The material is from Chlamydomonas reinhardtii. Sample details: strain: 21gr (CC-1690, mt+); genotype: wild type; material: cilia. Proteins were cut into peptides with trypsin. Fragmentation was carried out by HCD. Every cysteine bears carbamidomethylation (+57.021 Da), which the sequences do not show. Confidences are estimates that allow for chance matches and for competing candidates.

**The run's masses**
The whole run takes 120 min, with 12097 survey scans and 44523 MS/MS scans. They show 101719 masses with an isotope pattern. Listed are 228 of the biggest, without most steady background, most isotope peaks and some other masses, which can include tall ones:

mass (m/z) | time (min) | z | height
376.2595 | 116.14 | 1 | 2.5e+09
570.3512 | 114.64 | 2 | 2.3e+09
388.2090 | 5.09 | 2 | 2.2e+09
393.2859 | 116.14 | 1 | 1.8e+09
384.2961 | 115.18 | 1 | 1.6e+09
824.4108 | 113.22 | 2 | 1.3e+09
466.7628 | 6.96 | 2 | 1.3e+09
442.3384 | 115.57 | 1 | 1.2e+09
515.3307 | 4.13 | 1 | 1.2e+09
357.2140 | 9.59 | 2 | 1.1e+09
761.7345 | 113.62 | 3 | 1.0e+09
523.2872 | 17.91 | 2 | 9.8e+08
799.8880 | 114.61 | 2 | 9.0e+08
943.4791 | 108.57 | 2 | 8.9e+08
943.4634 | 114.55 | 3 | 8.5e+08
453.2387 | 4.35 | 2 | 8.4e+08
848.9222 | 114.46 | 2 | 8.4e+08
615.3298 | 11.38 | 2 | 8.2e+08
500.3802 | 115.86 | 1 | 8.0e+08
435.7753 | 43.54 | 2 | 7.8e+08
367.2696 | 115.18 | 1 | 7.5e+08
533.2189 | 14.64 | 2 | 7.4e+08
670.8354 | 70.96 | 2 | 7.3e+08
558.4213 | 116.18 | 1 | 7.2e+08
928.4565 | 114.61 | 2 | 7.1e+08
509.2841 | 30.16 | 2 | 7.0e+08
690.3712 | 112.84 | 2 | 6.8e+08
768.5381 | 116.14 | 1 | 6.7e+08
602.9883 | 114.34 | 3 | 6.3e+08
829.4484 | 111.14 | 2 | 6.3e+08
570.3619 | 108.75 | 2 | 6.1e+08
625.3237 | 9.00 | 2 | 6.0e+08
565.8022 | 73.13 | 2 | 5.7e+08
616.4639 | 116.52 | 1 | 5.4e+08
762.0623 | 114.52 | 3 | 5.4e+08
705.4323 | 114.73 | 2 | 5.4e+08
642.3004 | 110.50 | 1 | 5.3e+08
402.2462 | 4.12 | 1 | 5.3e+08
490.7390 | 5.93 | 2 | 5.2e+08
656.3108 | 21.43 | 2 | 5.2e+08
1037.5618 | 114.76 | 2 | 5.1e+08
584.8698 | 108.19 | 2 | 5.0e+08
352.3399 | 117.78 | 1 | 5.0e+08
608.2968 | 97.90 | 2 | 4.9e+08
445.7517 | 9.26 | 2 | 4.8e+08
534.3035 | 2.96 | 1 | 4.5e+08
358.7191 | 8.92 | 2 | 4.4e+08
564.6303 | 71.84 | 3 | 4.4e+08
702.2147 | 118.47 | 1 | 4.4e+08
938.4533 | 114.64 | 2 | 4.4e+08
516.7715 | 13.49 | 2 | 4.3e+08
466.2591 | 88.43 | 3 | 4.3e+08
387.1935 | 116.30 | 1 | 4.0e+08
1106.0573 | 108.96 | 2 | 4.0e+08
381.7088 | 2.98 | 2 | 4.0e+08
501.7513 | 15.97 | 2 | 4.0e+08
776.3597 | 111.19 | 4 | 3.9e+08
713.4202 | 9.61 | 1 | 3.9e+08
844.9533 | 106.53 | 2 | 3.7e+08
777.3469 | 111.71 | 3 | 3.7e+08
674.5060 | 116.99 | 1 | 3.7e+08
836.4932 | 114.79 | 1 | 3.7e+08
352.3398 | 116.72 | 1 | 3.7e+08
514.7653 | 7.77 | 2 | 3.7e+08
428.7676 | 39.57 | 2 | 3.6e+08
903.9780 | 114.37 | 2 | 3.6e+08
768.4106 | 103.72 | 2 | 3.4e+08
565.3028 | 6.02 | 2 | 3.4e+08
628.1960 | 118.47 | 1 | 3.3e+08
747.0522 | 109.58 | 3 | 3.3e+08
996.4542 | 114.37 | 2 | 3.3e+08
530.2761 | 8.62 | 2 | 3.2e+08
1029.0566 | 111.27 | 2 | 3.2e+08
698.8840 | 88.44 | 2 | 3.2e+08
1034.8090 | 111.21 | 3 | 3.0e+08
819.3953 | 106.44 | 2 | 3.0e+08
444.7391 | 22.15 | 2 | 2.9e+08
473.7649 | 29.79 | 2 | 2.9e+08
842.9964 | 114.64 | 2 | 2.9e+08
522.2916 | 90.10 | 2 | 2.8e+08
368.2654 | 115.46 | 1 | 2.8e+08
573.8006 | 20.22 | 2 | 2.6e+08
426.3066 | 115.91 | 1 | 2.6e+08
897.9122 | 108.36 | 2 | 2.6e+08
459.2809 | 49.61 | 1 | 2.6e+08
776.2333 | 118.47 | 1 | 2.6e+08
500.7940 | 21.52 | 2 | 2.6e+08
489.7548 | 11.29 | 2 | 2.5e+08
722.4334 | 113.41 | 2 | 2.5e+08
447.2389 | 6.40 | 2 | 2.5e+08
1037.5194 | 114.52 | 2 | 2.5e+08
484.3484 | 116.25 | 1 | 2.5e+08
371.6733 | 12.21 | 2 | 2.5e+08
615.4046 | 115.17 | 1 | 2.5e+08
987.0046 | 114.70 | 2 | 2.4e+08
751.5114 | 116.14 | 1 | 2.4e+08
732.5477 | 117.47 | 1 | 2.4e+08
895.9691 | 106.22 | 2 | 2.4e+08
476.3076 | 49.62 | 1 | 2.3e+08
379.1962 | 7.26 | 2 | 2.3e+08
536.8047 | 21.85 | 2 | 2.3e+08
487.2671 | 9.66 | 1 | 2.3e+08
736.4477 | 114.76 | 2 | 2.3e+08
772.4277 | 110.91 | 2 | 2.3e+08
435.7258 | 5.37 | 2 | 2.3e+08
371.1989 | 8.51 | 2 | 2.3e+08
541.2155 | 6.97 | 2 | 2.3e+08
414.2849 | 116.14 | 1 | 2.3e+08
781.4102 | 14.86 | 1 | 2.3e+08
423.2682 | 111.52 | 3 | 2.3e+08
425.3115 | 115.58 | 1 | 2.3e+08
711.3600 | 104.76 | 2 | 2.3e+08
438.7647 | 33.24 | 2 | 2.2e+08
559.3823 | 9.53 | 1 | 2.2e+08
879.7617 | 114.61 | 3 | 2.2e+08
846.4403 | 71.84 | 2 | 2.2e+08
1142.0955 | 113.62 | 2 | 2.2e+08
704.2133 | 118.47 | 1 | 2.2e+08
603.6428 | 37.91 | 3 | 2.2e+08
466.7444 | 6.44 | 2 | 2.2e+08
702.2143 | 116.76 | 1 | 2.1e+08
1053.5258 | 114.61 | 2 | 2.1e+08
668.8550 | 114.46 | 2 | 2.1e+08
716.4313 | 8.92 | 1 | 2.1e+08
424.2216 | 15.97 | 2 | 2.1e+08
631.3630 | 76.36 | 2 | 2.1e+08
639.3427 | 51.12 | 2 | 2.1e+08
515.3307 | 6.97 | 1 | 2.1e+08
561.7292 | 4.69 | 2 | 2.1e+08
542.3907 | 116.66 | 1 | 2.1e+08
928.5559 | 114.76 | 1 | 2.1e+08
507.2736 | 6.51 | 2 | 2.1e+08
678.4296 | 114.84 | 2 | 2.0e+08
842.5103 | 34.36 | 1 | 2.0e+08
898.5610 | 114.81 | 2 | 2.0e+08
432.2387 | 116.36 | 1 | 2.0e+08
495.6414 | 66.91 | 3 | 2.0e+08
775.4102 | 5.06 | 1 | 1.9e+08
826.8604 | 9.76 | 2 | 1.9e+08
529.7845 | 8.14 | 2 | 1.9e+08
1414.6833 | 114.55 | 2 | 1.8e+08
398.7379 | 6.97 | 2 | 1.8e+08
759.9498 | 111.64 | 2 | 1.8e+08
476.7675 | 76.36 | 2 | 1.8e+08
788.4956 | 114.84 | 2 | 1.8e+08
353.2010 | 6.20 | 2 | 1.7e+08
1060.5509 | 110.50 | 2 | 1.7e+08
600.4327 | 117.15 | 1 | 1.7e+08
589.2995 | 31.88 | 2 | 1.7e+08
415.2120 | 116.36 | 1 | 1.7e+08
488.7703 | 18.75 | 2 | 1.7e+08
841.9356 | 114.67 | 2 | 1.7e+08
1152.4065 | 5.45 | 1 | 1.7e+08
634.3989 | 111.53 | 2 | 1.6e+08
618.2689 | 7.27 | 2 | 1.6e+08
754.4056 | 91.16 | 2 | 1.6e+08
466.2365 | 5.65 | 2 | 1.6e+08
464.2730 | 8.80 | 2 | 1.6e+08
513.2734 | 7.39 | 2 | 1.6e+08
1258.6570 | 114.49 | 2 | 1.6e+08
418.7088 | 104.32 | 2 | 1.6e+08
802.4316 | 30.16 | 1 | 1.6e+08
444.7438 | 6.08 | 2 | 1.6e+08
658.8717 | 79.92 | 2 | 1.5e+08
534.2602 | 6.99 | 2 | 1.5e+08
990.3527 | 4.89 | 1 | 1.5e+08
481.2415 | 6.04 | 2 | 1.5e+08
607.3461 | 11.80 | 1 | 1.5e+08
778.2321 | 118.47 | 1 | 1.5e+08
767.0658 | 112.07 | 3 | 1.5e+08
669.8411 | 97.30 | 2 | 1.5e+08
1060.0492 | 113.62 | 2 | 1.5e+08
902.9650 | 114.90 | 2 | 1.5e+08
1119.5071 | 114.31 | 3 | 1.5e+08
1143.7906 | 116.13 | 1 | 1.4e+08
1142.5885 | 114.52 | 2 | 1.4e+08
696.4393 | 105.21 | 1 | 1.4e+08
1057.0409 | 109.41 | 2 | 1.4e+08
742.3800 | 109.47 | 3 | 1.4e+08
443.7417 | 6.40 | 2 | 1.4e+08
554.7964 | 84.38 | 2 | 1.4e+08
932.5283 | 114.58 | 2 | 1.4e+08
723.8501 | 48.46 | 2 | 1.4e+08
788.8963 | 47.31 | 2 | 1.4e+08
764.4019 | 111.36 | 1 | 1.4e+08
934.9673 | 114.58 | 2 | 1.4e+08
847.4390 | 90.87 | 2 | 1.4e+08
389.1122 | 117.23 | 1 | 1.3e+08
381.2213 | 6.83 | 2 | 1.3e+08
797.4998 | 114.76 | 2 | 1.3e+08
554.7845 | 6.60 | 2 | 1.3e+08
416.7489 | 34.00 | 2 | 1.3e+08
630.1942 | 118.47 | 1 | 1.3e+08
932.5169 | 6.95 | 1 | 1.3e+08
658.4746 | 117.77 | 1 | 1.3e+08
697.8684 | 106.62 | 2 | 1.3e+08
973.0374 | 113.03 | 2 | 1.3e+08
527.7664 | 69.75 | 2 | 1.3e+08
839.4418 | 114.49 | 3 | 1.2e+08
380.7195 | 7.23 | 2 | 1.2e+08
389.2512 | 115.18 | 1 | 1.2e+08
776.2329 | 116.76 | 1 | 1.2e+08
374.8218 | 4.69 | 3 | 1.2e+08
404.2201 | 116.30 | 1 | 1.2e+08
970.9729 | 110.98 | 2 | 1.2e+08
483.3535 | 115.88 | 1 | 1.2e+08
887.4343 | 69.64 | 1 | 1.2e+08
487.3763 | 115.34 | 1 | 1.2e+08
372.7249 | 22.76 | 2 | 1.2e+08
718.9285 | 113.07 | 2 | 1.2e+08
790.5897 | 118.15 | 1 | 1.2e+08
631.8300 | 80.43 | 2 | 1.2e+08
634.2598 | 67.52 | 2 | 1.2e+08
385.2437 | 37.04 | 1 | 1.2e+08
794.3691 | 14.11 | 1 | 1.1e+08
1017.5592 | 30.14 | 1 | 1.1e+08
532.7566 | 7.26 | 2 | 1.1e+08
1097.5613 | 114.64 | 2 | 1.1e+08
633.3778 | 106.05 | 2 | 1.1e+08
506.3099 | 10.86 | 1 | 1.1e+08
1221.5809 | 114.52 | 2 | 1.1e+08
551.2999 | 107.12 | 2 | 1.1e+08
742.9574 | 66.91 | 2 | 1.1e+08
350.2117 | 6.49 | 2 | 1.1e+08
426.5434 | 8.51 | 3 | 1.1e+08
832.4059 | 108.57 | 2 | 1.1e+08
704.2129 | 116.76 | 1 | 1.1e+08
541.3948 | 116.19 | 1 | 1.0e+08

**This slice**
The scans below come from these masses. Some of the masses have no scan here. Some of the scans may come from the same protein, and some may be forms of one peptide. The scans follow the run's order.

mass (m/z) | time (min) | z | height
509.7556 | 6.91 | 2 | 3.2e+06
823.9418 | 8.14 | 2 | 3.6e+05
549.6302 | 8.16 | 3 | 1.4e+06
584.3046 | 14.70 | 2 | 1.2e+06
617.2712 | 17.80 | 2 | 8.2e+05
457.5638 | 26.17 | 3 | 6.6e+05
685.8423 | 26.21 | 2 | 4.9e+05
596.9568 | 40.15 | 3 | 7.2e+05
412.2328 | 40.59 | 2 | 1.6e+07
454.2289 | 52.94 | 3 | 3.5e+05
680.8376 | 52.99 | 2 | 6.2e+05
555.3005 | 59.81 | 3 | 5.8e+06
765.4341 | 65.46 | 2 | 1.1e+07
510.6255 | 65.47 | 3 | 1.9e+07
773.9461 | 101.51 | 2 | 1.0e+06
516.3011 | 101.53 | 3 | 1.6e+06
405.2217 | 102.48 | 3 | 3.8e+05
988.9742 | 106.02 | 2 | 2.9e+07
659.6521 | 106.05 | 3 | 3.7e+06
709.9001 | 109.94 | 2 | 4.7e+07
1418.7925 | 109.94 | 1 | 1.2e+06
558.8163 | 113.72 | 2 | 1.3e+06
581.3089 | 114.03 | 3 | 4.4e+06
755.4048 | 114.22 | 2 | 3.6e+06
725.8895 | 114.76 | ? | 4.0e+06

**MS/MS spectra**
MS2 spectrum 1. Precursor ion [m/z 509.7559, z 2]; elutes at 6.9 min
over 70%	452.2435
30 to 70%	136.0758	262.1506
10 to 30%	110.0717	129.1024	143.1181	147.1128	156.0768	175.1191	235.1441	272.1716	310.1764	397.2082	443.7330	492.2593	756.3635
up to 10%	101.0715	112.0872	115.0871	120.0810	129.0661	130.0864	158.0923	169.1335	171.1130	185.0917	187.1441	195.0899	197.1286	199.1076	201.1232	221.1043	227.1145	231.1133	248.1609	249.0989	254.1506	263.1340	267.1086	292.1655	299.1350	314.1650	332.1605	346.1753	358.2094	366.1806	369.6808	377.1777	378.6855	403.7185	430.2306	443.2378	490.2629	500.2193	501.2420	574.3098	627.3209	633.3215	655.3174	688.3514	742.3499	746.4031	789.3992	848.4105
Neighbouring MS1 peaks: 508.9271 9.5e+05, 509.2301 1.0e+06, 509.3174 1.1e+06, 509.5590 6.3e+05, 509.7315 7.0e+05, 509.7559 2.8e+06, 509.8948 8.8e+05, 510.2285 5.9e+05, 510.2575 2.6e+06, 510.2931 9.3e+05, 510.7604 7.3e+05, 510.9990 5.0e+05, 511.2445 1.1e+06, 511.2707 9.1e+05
Possible peptides:
1. YVEHIDSR (0.90)
Source protein: Uncharacterized protein (CHLRE_04g225200v5, A0A2K3DUK2)
Identified fragments: [(110.0717, "imm H"), (112.0872, "imm R-NH3"), (136.0758, "imm Y"), (158.0923, "y(1)-NH3"), (175.1191, "y(1)"), (235.1441, "a(2)"), (262.1506, "y(2)"), (314.1650, "y(5)(2+)"), (369.6808, "y(6)-H2O(2+)"), (377.1777, "y(3)"), (378.6855, "y(6)(2+)"), (490.2629, "y(4)"), (501.2420, "prec-NH3(2+)"), (627.3209, "y(5)"), (756.3635, "y(6)")]

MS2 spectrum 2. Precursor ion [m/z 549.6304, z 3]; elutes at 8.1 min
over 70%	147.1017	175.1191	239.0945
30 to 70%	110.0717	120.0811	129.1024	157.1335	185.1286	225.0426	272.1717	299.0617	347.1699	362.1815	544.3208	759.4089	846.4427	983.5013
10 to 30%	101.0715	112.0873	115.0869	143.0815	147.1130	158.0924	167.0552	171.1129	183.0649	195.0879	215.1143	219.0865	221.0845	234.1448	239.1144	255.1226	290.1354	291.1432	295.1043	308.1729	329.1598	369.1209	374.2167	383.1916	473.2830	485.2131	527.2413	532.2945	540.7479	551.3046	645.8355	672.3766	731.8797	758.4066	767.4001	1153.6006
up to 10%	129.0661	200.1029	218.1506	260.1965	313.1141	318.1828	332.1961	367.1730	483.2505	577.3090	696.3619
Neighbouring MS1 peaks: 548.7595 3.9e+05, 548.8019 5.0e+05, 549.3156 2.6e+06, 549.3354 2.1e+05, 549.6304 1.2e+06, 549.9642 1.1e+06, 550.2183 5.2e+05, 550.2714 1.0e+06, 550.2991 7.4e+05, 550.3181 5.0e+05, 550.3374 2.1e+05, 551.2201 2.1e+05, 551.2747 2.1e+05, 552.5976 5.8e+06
Possible peptides:
1. LAATHGIHSSQAVQAR (0.99)
Source protein: Uncharacterized protein (CHLRE_04g225200v5, A0A2K3DUK2)
Identified fragments: [(101.0715, "imm Q"), (110.0717, "imm H"), (112.0873, "imm R-NH3"), (157.1335, "a(2)"), (158.0924, "y(1)-NH3"), (175.1191, "y(1)"), (185.1286, "b(2)"), (308.1729, "internal HGI"), (367.1730, "internal ATHG"), (374.2167, "y(3)"), (473.2830, "y(4)"), (483.2505, "y(9)-H2O(2+)"), (544.3208, "y(5)"), (577.3090, "y(11)(2+)"), (645.8355, "y(12)(2+)"), (672.3766, "y(6)"), (696.3619, "y(13)(2+)"), (731.8797, "y(14)(2+)"), (759.4089, "y(7)"), (767.4001, "y(15)(2+)"), (846.4427, "y(8)"), (983.5013, "y(9)"), (1153.6006, "y(11)")]

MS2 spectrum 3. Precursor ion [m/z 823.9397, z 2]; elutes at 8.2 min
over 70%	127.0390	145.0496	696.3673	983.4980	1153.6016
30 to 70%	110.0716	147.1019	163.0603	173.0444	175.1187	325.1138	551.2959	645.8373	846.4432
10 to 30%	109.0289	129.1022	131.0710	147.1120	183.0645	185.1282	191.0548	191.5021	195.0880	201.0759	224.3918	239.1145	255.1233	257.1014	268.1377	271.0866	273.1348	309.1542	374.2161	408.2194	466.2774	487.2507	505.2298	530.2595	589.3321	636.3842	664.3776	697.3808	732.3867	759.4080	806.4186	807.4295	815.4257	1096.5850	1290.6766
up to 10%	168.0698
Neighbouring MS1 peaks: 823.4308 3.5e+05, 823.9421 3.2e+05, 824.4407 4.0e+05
The same neutral mass as scan 2, at another charge and at about the same time. Shared peaks include scan 2's y(1), y(3), y(7), y(8), y(9), y(11), y(12)(2+) and y(13)(2+).
Possible peptides:
1. LAATHGIHSSQAVQAR (0.99)
Source protein: Uncharacterized protein (CHLRE_04g225200v5, A0A2K3DUK2)
Identified fragments: [(110.0716, "imm H"), (175.1187, "y(1)"), (185.1282, "b(2)"), (195.0880, "internal HG"), (239.1145, "internal TH"), (374.2161, "y(3)"), (551.2959, "b(6)"), (636.3842, "a(7)"), (645.8373, "y(12)(2+)"), (664.3776, "b(7)"), (696.3673, "y(13)(2+)"), (759.4080, "y(7)"), (815.4257, "prec-NH3(2+)"), (846.4432, "y(8)"), (983.4980, "y(9)"), (1096.5850, "y(10)"), (1153.6016, "y(11)"), (1290.6766, "y(12)")]

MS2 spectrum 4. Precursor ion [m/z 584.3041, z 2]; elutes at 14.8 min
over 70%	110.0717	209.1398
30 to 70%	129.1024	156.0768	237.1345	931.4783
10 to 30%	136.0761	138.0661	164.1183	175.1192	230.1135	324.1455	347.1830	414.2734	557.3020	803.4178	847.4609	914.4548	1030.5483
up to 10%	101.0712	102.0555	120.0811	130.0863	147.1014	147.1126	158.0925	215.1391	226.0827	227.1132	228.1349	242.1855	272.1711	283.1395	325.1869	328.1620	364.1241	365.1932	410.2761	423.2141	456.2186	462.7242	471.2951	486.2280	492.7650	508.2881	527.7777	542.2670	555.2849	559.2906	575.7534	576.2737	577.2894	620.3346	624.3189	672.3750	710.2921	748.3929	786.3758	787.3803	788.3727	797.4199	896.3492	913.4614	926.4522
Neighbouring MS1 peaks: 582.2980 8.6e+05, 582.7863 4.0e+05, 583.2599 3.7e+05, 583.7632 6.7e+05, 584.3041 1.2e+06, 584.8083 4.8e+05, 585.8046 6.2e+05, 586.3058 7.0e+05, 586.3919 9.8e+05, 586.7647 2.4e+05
Possible peptides:
1. HVQMLNNVGR (0.90)
Source protein: Uncharacterized protein (CHLRE_04g225200v5, A0A2K3DUK2)
Identified fragments: [(101.0712, "imm Q"), (110.0717, "imm H"), (158.0925, "y(1)-NH3"), (175.1192, "y(1)"), (209.1398, "a(2)"), (228.1349, "internal VQ"), (237.1345, "b(2)"), (328.1620, "internal NNV"), (347.1830, "b(3)-H2O"), (365.1932, "b(3)"), (542.2670, "y(5)-NH3"), (559.2906, "y(5)"), (672.3750, "y(6)"), (803.4178, "y(7)"), (914.4548, "y(8)-NH3"), (931.4783, "y(8)"), (1030.5483, "y(9)")]

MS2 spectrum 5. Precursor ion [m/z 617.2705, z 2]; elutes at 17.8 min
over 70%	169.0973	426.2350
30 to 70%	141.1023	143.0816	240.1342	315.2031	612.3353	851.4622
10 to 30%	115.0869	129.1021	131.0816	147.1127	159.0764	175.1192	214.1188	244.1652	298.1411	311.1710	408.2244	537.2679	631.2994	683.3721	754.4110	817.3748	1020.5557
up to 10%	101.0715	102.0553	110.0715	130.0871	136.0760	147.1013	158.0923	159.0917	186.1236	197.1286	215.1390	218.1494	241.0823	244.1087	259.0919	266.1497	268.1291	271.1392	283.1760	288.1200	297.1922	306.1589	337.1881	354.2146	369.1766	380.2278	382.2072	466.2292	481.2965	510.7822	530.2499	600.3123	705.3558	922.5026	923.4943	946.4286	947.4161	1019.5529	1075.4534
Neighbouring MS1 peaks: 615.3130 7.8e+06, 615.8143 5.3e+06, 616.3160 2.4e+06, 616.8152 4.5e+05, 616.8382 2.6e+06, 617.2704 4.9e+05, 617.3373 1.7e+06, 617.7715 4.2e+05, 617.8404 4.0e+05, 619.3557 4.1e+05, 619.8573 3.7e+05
Possible peptides:
1. SAEEWTSHMR (0.90)
Source protein: Uncharacterized protein (CHLRE_12g554850v5, A8IYP5)
Identified fragments: [(102.0553, "imm E"), (110.0715, "imm H"), (131.0816, "a(2)"), (158.0923, "y(1)-NH3"), (159.0764, "b(2)"), (159.0917, "imm W"), (175.1192, "y(1)"), (288.1200, "b(3)"), (306.1589, "y(2)"), (530.2499, "y(4)"), (631.2994, "y(5)"), (817.3748, "y(6)"), (946.4286, "y(7)"), (1075.4534, "y(8)")]

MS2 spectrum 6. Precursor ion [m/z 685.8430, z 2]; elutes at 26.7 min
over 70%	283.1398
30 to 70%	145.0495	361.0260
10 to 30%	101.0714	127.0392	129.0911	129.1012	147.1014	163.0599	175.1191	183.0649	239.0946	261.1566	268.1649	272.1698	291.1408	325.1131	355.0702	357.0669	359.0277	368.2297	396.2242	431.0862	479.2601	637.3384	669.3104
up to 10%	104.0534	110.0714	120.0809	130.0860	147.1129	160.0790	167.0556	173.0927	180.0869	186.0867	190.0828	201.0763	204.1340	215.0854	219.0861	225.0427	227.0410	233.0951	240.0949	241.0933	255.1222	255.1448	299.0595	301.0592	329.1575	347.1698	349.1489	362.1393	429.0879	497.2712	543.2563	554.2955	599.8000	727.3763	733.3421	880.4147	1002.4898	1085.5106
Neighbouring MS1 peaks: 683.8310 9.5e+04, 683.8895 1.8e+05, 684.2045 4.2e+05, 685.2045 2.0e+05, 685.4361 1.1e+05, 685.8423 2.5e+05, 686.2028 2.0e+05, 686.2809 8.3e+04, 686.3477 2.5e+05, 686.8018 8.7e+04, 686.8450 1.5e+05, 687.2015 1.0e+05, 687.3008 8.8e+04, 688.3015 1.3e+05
Possible peptides:
1. ATLADHEQMLGGK (0.90)
Source protein: Uncharacterized protein (CHLRE_04g225200v5, A0A2K3DUK2)
Identified fragments: [(101.0714, "imm Q"), (104.0534, "imm M"), (110.0714, "imm H"), (129.1012, "y(1)-H2O"), (130.0860, "y(1)-NH3"), (147.1129, "y(1)"), (173.0927, "b(2)"), (204.1340, "y(2)"), (261.1566, "y(3)"), (268.1649, "b(3)-H2O"), (543.2563, "y(10)(2+)"), (599.8000, "y(11)(2+)"), (1085.5106, "y(10)")]

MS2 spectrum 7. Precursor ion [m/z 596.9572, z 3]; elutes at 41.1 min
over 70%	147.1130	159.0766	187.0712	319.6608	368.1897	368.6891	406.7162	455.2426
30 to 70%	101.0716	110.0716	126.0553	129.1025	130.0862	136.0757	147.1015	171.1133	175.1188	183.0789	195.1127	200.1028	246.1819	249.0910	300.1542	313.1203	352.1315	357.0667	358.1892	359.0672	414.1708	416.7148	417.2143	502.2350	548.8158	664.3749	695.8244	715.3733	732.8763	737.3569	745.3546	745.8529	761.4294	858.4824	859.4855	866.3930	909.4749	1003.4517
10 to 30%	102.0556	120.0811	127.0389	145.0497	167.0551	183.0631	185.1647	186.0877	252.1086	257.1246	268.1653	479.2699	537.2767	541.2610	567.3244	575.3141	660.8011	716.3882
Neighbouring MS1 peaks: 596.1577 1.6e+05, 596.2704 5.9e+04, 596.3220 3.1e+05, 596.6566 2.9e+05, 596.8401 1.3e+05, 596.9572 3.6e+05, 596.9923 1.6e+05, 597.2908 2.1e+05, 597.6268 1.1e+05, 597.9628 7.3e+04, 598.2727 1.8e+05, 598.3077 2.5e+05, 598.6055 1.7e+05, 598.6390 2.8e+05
Possible peptides:
1. DALVASTQHEAEYAQR (0.99)
Source protein: Uncharacterized protein (CHLRE_04g225200v5, A0A2K3DUK2)
Identified fragments: [(101.0716, "imm Q"), (102.0556, "imm E"), (110.0716, "imm H"), (136.0757, "imm Y"), (159.0766, "a(2)"), (175.1188, "y(1)"), (187.0712, "b(2)"), (300.1542, "b(3)"), (502.2350, "y(8)(2+)"), (537.2767, "y(4)"), (695.8244, "y(12)(2+)"), (737.3569, "y(6)"), (745.3546, "y(13)(2+)"), (745.8529, "y(13)(2+) M+1"), (866.3930, "y(7)"), (1003.4517, "y(8)")]
Further peaks fit a co-eluting peptide: GKEEPPPPPPPPPPPTR, 3+, precursor 596.32. Ions: b(5) 541.2610, y(5) 567.3244, y(6) 664.3749, y(7) 761.4294, y(8) 858.4824

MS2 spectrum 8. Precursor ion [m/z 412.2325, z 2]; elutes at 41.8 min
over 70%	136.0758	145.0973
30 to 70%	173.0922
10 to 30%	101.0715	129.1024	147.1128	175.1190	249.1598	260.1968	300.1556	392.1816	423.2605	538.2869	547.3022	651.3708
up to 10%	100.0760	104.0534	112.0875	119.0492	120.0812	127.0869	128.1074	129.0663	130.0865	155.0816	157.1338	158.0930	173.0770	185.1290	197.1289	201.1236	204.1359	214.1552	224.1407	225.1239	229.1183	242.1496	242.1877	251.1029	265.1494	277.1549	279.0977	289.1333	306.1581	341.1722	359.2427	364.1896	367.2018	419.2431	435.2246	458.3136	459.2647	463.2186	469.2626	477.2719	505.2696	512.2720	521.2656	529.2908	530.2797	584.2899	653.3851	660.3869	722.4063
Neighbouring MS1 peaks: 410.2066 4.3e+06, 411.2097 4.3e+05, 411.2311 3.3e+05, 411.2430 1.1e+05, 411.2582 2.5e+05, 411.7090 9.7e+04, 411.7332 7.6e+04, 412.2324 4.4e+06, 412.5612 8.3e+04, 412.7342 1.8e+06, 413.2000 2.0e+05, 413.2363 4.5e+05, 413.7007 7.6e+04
Possible peptides:
1. TALDYIK (0.99)
Source protein: Flagellar associated protein 174 (CHLRE_02g105950v5, A8I439)
Identified fragments: [(129.1024, "y(1)-H2O"), (130.0865, "y(1)-NH3"), (136.0758, "imm Y"), (145.0973, "a(2)"), (147.1128, "y(1)"), (155.0816, "b(2)-H2O"), (157.1338, "internal AL-CO"), (173.0922, "b(2)"), (185.1290, "internal AL"), (201.1236, "internal LD-CO"), (229.1183, "internal LD"), (242.1877, "y(2)-H2O"), (249.1598, "internal YI-CO"), (251.1029, "internal DY-CO"), (260.1968, "y(2)"), (277.1549, "internal YI"), (279.0977, "internal DY"), (300.1556, "internal ALD"), (392.1816, "internal LDY"), (423.2605, "y(3)"), (463.2186, "internal ALDY"), (521.2656, "y(4)-NH3"), (538.2869, "y(4)"), (651.3708, "y(5)"), (722.4063, "y(6)")]

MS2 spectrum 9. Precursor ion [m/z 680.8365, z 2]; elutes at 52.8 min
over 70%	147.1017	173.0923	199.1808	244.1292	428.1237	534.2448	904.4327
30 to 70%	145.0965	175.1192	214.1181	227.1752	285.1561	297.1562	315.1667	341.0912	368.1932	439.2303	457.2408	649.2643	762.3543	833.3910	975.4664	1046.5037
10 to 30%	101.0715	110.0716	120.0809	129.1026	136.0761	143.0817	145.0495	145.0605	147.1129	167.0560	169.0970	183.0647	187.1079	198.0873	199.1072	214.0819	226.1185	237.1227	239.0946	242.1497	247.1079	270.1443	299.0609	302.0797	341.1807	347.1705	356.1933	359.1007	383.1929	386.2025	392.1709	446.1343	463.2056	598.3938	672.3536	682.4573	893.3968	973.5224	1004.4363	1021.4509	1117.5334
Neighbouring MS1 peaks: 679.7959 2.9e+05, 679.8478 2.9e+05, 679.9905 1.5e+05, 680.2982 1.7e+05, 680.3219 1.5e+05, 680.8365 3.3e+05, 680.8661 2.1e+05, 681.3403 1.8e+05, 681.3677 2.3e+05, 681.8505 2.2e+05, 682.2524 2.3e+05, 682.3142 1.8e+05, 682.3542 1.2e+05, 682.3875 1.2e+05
Possible peptides:
1. TAAAAAAALDAAGCR (0.99)
Source protein: Uncharacterized protein (CHLRE_04g225200v5, A0A2K3DUK2)
Identified fragments: [(143.0817, "internal AA"), (145.0965, "a(2)"), (173.0923, "b(2)"), (175.1192, "y(1)"), (214.1181, "internal AAA"), (226.1185, "b(3)-H2O"), (244.1292, "b(3)"), (285.1561, "internal AAAA"), (297.1562, "b(4)-H2O"), (315.1667, "b(4)"), (368.1932, "b(5)-H2O"), (386.2025, "b(5)"), (392.1709, "y(3)"), (439.2303, "b(6)-H2O"), (457.2408, "b(6)"), (463.2056, "y(4)"), (534.2448, "y(5)"), (649.2643, "y(6)"), (762.3543, "y(7)"), (833.3910, "y(8)"), (904.4327, "y(9)"), (975.4664, "y(10)"), (1046.5037, "y(11)"), (1117.5334, "y(12)")]

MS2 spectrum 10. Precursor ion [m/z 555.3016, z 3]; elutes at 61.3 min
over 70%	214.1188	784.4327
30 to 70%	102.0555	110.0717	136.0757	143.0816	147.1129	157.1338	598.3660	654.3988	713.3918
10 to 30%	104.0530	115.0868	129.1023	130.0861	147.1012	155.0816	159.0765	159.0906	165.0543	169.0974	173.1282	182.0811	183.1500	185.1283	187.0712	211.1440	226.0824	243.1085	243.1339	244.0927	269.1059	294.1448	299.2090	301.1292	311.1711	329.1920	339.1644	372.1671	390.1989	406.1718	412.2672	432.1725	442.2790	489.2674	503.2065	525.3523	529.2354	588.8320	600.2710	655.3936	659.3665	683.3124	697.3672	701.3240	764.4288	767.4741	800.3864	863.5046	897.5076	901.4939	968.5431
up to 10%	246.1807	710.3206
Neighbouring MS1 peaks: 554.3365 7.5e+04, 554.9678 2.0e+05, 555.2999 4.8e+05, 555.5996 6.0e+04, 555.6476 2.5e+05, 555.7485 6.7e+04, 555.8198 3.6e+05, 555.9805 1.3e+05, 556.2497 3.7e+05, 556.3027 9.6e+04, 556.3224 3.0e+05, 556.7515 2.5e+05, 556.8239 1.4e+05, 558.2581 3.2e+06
Possible peptides:
1. RQEDATVVNQYIVK at M+1 (0.99)
Source protein: Uncharacterized protein (CHLRE_04g225200v5, A0A2K3DUK2)
Identified fragments: [(102.0555, "imm E"), (129.1023, "y(1)-H2O"), (130.0861, "y(1)-NH3"), (136.0757, "imm Y"), (147.1129, "y(1)"), (246.1807, "y(2)"), (529.2354, "b(4)"), (600.2710, "b(5)"), (683.3124, "b(6)-H2O"), (701.3240, "b(6)"), (764.4288, "y(6)"), (800.3864, "b(7)"), (863.5046, "y(7)")]

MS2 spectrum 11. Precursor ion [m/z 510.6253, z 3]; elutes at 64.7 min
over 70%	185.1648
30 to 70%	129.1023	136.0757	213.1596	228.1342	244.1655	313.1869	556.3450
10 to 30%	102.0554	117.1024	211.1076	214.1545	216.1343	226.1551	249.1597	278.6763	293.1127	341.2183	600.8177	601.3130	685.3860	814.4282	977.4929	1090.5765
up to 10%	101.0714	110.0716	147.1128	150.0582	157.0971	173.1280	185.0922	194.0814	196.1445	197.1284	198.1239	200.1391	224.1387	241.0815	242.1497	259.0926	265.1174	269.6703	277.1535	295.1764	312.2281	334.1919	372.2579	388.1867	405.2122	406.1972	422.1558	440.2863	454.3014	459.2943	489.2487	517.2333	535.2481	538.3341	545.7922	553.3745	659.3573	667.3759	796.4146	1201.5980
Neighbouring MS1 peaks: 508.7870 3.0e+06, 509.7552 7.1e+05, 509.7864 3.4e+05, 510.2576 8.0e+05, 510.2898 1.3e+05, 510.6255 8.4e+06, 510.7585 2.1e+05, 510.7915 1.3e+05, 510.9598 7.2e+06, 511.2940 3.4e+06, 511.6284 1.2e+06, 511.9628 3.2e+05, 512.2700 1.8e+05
Possible peptides:
1. VLVQLYEEPSKPK (0.99)
Source protein: Flagellar associated protein 174 (CHLRE_02g105950v5, A8I439)
Identified fragments: [(101.0714, "imm Q"), (102.0554, "imm E"), (129.1023, "y(1)-H2O"), (136.0757, "imm Y"), (147.1128, "y(1)"), (157.0971, "internal PS-CO"), (185.0922, "internal PS"), (185.1648, "a(2)"), (198.1239, "internal SK-H2O"), (200.1391, "internal VQ-CO"), (213.1596, "b(2)"), (214.1545, "internal QL-CO"), (216.1343, "internal SK"), (226.1551, "y(2)-H2O"), (228.1342, "internal VQ"), (241.0815, "internal EE-H2O"), (242.1497, "internal QL"), (244.1655, "y(2)"), (249.1597, "internal LY-CO"), (259.0926, "internal EE"), (265.1174, "internal YE-CO"), (269.6703, "y(5)-H2O(2+)"), (277.1535, "internal LY"), (278.6763, "y(5)(2+)"), (293.1127, "internal YE"), (295.1764, "internal PSK-H2O"), (312.2281, "b(3)"), (313.1869, "internal PSK"), (334.1919, "y(6)-H2O(2+)"), (341.2183, "internal LVQ"), (372.2579, "y(3)"), (388.1867, "internal LYE-H2O"), (405.2122, "internal QLY"), (406.1972, "internal LYE"), (422.1558, "internal YEE"), (440.2863, "b(4)"), (454.3014, "internal LVQL"), (459.2943, "y(4)"), (489.2487, "y(8)(2+)"), (538.3341, "y(5)-H2O"), (545.7922, "y(9)(2+)"), (553.3745, "b(5)"), (556.3450, "y(5)"), (600.8177, "y(10)-H2O(2+)"), (601.3130, "y(10)-NH3(2+)"), (659.3573, "y(11)(2+)"), (667.3759, "y(6)-H2O"), (685.3860, "y(6)"), (796.4146, "y(7)-H2O"), (814.4282, "y(7)"), (977.4929, "y(8)"), (1090.5765, "y(9)")]

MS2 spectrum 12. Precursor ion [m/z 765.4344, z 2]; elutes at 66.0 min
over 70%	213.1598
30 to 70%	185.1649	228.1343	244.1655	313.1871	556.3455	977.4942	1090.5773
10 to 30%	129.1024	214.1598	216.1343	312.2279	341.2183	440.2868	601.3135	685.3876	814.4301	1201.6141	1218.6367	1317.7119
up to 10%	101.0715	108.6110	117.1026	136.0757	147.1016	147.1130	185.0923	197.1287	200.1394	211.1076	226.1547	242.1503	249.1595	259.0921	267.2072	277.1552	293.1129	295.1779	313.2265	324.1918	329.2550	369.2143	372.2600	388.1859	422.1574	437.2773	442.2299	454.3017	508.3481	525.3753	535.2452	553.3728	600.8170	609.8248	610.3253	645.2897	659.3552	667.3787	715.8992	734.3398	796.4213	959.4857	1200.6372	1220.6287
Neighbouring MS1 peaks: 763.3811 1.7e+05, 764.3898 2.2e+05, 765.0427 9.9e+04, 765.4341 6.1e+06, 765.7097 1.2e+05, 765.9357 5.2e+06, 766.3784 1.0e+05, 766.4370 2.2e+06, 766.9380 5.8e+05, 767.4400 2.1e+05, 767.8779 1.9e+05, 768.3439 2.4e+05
The same neutral mass as scan 11, in a different charge state. Recurring here: that scan's y(2), y(3), y(5), y(6), y(7), y(8), y(9) and y(11)(2+).
Possible peptides:
1. VLVQLYEEPSKPK (0.99)
Source protein: Flagellar associated protein 174 (CHLRE_02g105950v5, A8I439)
Identified fragments: [(101.0715, "imm Q"), (129.1024, "y(1)-H2O"), (136.0757, "imm Y"), (147.1130, "y(1)"), (185.0923, "internal PS"), (185.1649, "a(2)"), (200.1394, "internal VQ-CO"), (213.1598, "b(2)"), (216.1343, "internal SK"), (226.1547, "y(2)-H2O"), (228.1343, "internal VQ"), (242.1503, "internal QL"), (244.1655, "y(2)"), (249.1595, "internal LY-CO"), (259.0921, "internal EE"), (277.1552, "internal LY"), (293.1129, "internal YE"), (295.1779, "internal PSK-H2O"), (312.2279, "b(3)"), (313.1871, "internal PSK"), (341.2183, "internal LVQ"), (372.2600, "y(3)"), (422.1574, "internal YEE"), (440.2868, "b(4)"), (442.2299, "internal EPSK"), (454.3017, "internal LVQL"), (525.3753, "a(5)"), (553.3728, "b(5)"), (556.3455, "y(5)"), (600.8170, "y(10)-H2O(2+)"), (601.3135, "y(10)-NH3(2+)"), (609.8248, "y(10)(2+)"), (610.3253, "y(10)(2+) M+1"), (659.3552, "y(11)(2+)"), (667.3787, "y(6)-H2O"), (685.3876, "y(6)"), (715.8992, "y(12)(2+)"), (796.4213, "y(7)-H2O"), (814.4301, "y(7)"), (959.4857, "y(8)-H2O"), (977.4942, "y(8)"), (1090.5773, "y(9)"), (1201.6141, "y(10)-NH3"), (1218.6367, "y(10)"), (1317.7119, "y(11)")]

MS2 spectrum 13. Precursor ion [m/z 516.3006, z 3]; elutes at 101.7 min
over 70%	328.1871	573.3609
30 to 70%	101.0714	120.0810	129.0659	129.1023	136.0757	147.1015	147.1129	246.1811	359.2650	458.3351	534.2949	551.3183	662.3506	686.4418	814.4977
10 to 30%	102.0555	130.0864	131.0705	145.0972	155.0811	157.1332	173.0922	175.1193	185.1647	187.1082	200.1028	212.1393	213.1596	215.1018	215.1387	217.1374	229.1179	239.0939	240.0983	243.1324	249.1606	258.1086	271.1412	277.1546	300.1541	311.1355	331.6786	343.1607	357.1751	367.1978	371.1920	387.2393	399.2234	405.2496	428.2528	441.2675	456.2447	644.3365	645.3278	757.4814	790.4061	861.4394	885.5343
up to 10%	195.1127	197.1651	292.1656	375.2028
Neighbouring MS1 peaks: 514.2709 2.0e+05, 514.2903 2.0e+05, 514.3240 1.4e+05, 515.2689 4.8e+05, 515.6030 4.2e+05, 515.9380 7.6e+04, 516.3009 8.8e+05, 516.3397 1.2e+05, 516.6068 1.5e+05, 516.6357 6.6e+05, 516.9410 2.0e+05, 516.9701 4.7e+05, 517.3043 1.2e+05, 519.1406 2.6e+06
Possible peptides:
1. KYLEQAGAIDVLVK (0.99)
Source protein: Flagellar associated protein 174 (CHLRE_02g105950v5, A8I439)
Identified fragments: [(101.0714, "imm Q"), (102.0555, "imm E"), (129.0659, "internal AG"), (129.1023, "y(1)-H2O"), (130.0864, "y(1)-NH3"), (136.0757, "imm Y"), (147.1129, "y(1)"), (185.1647, "internal VL-CO"), (187.1082, "internal DV-CO"), (200.1028, "internal QA"), (213.1596, "internal VL"), (215.1018, "internal DV"), (215.1387, "internal LE-CO"), (229.1179, "internal ID"), (240.0983, "internal EQ-H2O"), (243.1324, "internal LE"), (246.1811, "y(2)"), (249.1606, "internal YL-CO"), (258.1086, "internal EQ"), (277.1546, "internal YL"), (292.1656, "b(2)"), (300.1541, "internal AID"), (328.1871, "internal IDV"), (331.6786, "b(5)(2+)"), (357.1751, "internal GAID"), (359.2650, "y(3)"), (367.1978, "b(6)(2+)"), (371.1920, "internal LEQ"), (387.2393, "b(3)-H2O"), (399.2234, "internal AIDV"), (405.2496, "b(3)"), (441.2675, "internal IDVL"), (458.3351, "y(4)"), (534.2949, "b(4)"), (573.3609, "y(5)"), (644.3365, "b(5)-H2O"), (645.3278, "b(5)-NH3"), (662.3506, "b(5)"), (686.4418, "y(6)"), (757.4814, "y(7)"), (790.4061, "b(7)"), (814.4977, "y(8)"), (861.4394, "b(8)"), (885.5343, "y(9)")]

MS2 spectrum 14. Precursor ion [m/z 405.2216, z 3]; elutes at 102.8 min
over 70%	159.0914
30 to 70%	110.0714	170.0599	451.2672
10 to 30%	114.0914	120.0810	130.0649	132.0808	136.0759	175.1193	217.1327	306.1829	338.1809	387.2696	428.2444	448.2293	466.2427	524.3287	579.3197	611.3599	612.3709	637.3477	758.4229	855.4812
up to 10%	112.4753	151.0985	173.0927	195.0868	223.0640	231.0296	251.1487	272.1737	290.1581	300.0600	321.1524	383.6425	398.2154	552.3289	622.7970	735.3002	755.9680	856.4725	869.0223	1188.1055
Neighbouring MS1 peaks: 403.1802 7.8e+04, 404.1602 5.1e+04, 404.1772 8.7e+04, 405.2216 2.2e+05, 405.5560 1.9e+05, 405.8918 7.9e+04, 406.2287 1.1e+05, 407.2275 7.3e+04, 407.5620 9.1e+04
Possible peptides:
1. WATPFSHLVR (0.99)
Source protein: Uncharacterized protein (CHLRE_04g225200v5, A0A2K3DUK2)
Identified fragments: [(110.0714, "imm H"), (120.0810, "imm F"), (159.0914, "imm W"), (175.1193, "y(1)"), (306.1829, "y(5)(2+)"), (338.1809, "internal SHL"), (387.2696, "y(3)"), (428.2444, "y(7)(2+)"), (524.3287, "y(4)"), (611.3599, "y(5)"), (758.4229, "y(6)"), (855.4812, "y(7)")]

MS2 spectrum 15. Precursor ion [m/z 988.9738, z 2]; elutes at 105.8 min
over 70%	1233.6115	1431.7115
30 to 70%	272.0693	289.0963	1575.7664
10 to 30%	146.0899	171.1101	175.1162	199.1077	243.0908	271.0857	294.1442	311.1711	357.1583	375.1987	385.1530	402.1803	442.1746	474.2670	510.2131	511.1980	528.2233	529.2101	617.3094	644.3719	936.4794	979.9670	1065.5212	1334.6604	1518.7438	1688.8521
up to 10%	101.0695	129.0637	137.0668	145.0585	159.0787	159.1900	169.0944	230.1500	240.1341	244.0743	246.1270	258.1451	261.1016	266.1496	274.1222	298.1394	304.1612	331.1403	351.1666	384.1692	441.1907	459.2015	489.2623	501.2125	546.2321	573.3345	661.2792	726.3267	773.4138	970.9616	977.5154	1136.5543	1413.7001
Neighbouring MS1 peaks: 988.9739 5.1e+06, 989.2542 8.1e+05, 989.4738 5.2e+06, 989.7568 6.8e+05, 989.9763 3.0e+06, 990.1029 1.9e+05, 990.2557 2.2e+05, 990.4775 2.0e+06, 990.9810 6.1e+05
Possible peptides:
1. QCLGSPTPAEYEAVVAER (0.99)
Source protein: Flagellar associated protein 174 (CHLRE_02g105950v5, A8I439)
Identified fragments: [(101.0695, "a(1)"), (175.1162, "y(1)"), (199.1077, "internal PT"), (240.1341, "internal LGS-H2O"), (246.1270, "internal CL-CO"), (258.1451, "internal LGS"), (261.1016, "a(2)"), (271.0857, "b(2)-H2O"), (272.0693, "b(2)-NH3"), (274.1222, "internal CL"), (289.0963, "b(2)"), (298.1394, "internal PAE"), (304.1612, "y(2)"), (375.1987, "y(3)"), (384.1692, "b(3)-H2O"), (385.1530, "b(3)-NH3"), (402.1803, "b(3)"), (441.1907, "b(4)-H2O"), (442.1746, "b(4)-NH3"), (459.2015, "b(4)"), (474.2670, "y(4)"), (528.2233, "b(5)-H2O"), (529.2101, "b(5)-NH3"), (546.2321, "b(5)"), (573.3345, "y(5)"), (617.3094, "y(11)(2+)"), (644.3719, "y(6)"), (661.2792, "internal PAEYEA"), (726.3267, "b(7)-H2O"), (773.4138, "y(7)"), (936.4794, "y(8)"), (979.9670, "prec-H2O(2+)"), (1065.5212, "y(9)"), (1136.5543, "y(10)"), (1233.6115, "y(11)"), (1334.6604, "y(12)"), (1413.7001, "y(13)-H2O"), (1431.7115, "y(13)"), (1518.7438, "y(14)"), (1575.7664, "y(15)"), (1688.8521, "y(16)")]

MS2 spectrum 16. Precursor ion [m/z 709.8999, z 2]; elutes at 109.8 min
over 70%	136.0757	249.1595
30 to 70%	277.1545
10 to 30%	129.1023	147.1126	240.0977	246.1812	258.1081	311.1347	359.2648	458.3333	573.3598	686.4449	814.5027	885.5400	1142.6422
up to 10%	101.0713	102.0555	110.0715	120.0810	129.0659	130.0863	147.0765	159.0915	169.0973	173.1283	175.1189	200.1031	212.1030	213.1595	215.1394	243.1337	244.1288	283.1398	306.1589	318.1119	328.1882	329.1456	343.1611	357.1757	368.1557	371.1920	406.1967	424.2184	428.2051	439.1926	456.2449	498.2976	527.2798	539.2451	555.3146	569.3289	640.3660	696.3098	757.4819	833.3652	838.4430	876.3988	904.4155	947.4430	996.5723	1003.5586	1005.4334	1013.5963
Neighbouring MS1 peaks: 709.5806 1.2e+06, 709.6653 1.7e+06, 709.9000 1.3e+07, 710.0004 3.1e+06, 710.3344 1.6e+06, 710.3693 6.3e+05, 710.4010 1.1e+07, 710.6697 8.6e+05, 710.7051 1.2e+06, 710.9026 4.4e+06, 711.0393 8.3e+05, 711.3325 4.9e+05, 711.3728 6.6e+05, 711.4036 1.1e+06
Relative to scan 13, the neutral mass is about 128.09 Da lighter. The peaks in common include scan 13's y(2), y(3), y(4), y(5), y(6), y(7), y(8) and y(9). Moved by the same mass: that scan's b(3) to 277.1545 (b(2) here), b(4) to 406.1967 (b(3) here).
Possible peptides:
1. YLEQAGAIDVLVK (0.99)
Source protein: Flagellar associated protein 174 (CHLRE_02g105950v5, A8I439)
Identified fragments: [(101.0713, "imm Q"), (102.0555, "imm E"), (129.0659, "internal AG"), (129.1023, "y(1)-H2O"), (130.0863, "y(1)-NH3"), (136.0757, "imm Y"), (147.1126, "y(1)"), (200.1031, "internal QA"), (213.1595, "internal VL"), (215.1394, "internal LE-CO"), (240.0977, "internal EQ-H2O"), (243.1337, "internal LE"), (246.1812, "y(2)"), (249.1595, "a(2)"), (258.1081, "internal EQ"), (277.1545, "b(2)"), (311.1347, "internal EQA-H2O"), (328.1882, "internal IDV"), (329.1456, "internal EQA"), (357.1757, "internal GAID"), (359.2648, "y(3)"), (371.1920, "internal LEQ"), (406.1967, "b(3)"), (458.3333, "y(4)"), (498.2976, "y(10)-H2O(2+)"), (573.3598, "y(5)"), (686.4449, "y(6)"), (757.4819, "y(7)"), (814.5027, "y(8)"), (885.5400, "y(9)"), (996.5723, "y(10)-NH3"), (1013.5963, "y(10)"), (1142.6422, "y(11)")]

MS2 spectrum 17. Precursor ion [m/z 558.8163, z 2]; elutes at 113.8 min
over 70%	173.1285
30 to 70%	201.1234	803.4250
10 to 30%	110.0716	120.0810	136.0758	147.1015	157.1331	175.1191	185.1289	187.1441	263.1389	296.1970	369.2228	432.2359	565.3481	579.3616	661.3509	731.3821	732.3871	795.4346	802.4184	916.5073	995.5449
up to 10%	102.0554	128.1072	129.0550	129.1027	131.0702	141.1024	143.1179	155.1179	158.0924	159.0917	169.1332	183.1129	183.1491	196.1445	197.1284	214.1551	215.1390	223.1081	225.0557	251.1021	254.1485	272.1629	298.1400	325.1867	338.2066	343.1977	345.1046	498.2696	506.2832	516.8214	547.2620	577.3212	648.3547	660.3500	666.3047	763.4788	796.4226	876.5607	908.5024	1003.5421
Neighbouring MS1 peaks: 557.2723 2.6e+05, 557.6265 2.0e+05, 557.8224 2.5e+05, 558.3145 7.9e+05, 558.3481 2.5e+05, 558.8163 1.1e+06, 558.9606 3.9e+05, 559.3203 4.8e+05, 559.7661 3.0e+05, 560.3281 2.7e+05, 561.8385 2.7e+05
Possible peptides:
1. LSIAALDAWR at M+1 (0.99)
Source protein: Uncharacterized protein (CHLRE_04g225200v5, A0A2K3DUK2)
Identified fragments: [(158.0924, "y(1)-NH3"), (159.0917, "imm W"), (173.1285, "a(2)"), (175.1191, "y(1)"), (183.1129, "b(2)-H2O"), (201.1234, "b(2)"), (254.1485, "internal SIA-H2O"), (272.1629, "internal SIA"), (296.1970, "b(3)-H2O"), (343.1977, "internal SIAA"), (432.2359, "y(3)"), (547.2620, "y(4)"), (660.3500, "y(5)"), (661.3509, "y(5) M+1"), (731.3821, "y(6)"), (732.3871, "y(6) M+1"), (802.4184, "y(7)"), (803.4250, "y(7) M+1")]

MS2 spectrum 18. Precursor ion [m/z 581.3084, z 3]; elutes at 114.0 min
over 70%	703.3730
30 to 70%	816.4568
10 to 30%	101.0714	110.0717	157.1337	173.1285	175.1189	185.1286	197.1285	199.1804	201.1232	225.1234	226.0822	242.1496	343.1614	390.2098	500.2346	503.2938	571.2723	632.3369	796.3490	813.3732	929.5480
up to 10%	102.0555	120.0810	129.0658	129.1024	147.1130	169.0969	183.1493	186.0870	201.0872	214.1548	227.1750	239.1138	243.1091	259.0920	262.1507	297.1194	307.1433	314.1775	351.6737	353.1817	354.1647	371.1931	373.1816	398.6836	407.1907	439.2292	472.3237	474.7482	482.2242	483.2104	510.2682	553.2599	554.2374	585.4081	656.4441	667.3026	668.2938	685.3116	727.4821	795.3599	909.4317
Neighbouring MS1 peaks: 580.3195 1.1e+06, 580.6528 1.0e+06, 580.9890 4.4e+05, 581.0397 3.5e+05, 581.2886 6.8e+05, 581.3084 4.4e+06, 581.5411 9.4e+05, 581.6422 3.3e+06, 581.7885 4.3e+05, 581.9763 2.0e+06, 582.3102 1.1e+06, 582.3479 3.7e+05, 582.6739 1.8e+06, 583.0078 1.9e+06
Possible peptides:
1. QLEEANQLIAELQSR (0.99)
Source protein: Flagellar associated protein 174 (CHLRE_02g105950v5, A8I439)
Identified fragments: [(101.0714, "a(1)"), (102.0555, "imm E"), (157.1337, "internal IA-CO"), (175.1189, "y(1)"), (185.1286, "internal IA"), (186.0870, "internal AN"), (199.1804, "internal LI-CO"), (201.0872, "internal EA"), (214.1548, "a(2)"), (225.1234, "b(2)-NH3"), (227.1750, "internal LI"), (242.1496, "b(2)"), (243.1091, "internal NQ"), (259.0920, "internal EE"), (262.1507, "y(2)"), (353.1817, "b(3)-H2O"), (354.1647, "b(3)-NH3"), (371.1931, "b(3)"), (373.1816, "y(3)-NH3"), (390.2098, "y(3)"), (482.2242, "b(4)-H2O"), (483.2104, "b(4)-NH3"), (500.2346, "b(4)"), (503.2938, "y(4)"), (553.2599, "b(5)-H2O"), (571.2723, "b(5)"), (632.3369, "y(5)"), (667.3026, "b(6)-H2O"), (668.2938, "b(6)-NH3"), (685.3116, "b(6)"), (703.3730, "y(6)"), (795.3599, "b(7)-H2O"), (796.3490, "b(7)-NH3"), (813.3732, "b(7)"), (816.4568, "y(7)"), (909.4317, "b(8)-NH3"), (929.5480, "y(8)")]

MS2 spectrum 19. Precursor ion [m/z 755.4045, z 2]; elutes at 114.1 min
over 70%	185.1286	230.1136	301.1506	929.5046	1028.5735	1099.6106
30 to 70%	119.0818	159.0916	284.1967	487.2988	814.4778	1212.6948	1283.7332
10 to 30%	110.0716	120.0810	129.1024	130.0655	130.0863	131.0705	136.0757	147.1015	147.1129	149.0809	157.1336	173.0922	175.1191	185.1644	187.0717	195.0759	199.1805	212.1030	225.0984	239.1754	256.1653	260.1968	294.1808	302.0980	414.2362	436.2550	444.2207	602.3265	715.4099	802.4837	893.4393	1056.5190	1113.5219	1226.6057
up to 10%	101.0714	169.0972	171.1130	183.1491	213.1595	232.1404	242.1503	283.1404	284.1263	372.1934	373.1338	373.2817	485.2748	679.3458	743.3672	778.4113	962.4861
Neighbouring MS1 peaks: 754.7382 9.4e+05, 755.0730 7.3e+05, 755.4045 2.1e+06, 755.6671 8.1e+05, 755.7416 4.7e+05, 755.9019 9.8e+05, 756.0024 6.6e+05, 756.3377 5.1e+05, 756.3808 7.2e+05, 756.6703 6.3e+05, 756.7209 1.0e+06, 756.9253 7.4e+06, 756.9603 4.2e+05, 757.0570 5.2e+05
Possible peptides:
1. LAVLGYDVNEAAFK (0.99)
Source protein: Uncharacterized protein (CHLRE_04g225200v5, A0A2K3DUK2)
Identified fragments: [(120.0810, "imm F"), (129.1024, "y(1)-H2O"), (130.0863, "y(1)-NH3"), (136.0757, "imm Y"), (147.1129, "y(1)"), (157.1336, "a(2)"), (185.1286, "b(2)"), (284.1967, "b(3)"), (294.1808, "y(2)"), (436.2550, "y(4)"), (679.3458, "y(6)"), (778.4113, "y(7)"), (893.4393, "y(8)"), (1113.5219, "y(10)"), (1226.6057, "y(11)")]

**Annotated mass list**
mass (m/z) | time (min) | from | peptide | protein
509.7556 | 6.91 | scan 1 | YVEHIDSR | Uncharacterized protein (A0A2K3DUK2)
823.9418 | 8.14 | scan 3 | LAATHGIHSSQAVQAR | Uncharacterized protein (A0A2K3DUK2)
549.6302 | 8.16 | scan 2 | LAATHGIHSSQAVQAR | Uncharacterized protein (A0A2K3DUK2)
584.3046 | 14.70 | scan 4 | HVQMLNNVGR | Uncharacterized protein (A0A2K3DUK2)
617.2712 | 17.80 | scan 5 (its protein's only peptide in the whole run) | SAEEWTSHMR | Uncharacterized protein (A8IYP5) (rests on one peptide)
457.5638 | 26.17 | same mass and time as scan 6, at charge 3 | ATLADHEQMLGGK | Uncharacterized protein (A0A2K3DUK2)
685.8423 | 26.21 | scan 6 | ATLADHEQMLGGK | Uncharacterized protein (A0A2K3DUK2)
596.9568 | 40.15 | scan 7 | DALVASTQHEAEYAQR | Uncharacterized protein (A0A2K3DUK2)
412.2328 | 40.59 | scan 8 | TALDYIK | Flagellar associated protein 174 (A8I439)
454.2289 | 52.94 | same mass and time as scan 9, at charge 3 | TAAAAAAALDAAGCR | Uncharacterized protein (A0A2K3DUK2)
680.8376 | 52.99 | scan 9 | TAAAAAAALDAAGCR | Uncharacterized protein (A0A2K3DUK2)
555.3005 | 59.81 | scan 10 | RQEDATVVNQYIVK at M+1 | Uncharacterized protein (A0A2K3DUK2)
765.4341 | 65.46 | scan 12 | VLVQLYEEPSKPK | Flagellar associated protein 174 (A8I439)
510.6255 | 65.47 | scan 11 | VLVQLYEEPSKPK | Flagellar associated protein 174 (A8I439)
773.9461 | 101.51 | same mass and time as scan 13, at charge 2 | KYLEQAGAIDVLVK | Flagellar associated protein 174 (A8I439)
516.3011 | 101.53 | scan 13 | KYLEQAGAIDVLVK | Flagellar associated protein 174 (A8I439)
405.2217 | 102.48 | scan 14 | WATPFSHLVR | Uncharacterized protein (A0A2K3DUK2)
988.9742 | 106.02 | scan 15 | QCLGSPTPAEYEAVVAER | Flagellar associated protein 174 (A8I439)
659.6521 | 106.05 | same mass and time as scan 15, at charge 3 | QCLGSPTPAEYEAVVAER | Flagellar associated protein 174 (A8I439)
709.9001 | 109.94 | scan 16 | YLEQAGAIDVLVK | Flagellar associated protein 174 (A8I439)
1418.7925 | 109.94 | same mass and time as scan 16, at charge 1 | YLEQAGAIDVLVK | Flagellar associated protein 174 (A8I439)
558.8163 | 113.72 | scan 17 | LSIAALDAWR at M+1 | Uncharacterized protein (A0A2K3DUK2)
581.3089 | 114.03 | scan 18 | QLEEANQLIAELQSR | Flagellar associated protein 174 (A8I439)
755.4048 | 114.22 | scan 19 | LAVLGYDVNEAAFK | Uncharacterized protein (A0A2K3DUK2)
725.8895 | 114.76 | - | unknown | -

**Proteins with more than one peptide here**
- Scans 1, 2, 3, 4, 6, 7, 9, 10, 14, 17 and 19: 10 peptides of Uncharacterized protein (CHLRE_04g225200v5, A0A2K3DUK2). These scans cover residues 302-309, 322-331, 447-460, 501-516, 524-547, 654-668, 815-824, 1128-1143 and 1165-1177 of its 1268 residues.
- Scans 8, 11, 12, 13, 15, 16 and 18: 6 peptides of Flagellar associated protein 174 (CHLRE_02g105950v5, A8I439). These scans cover residues 11-62 and 68-82 of its 93 residues.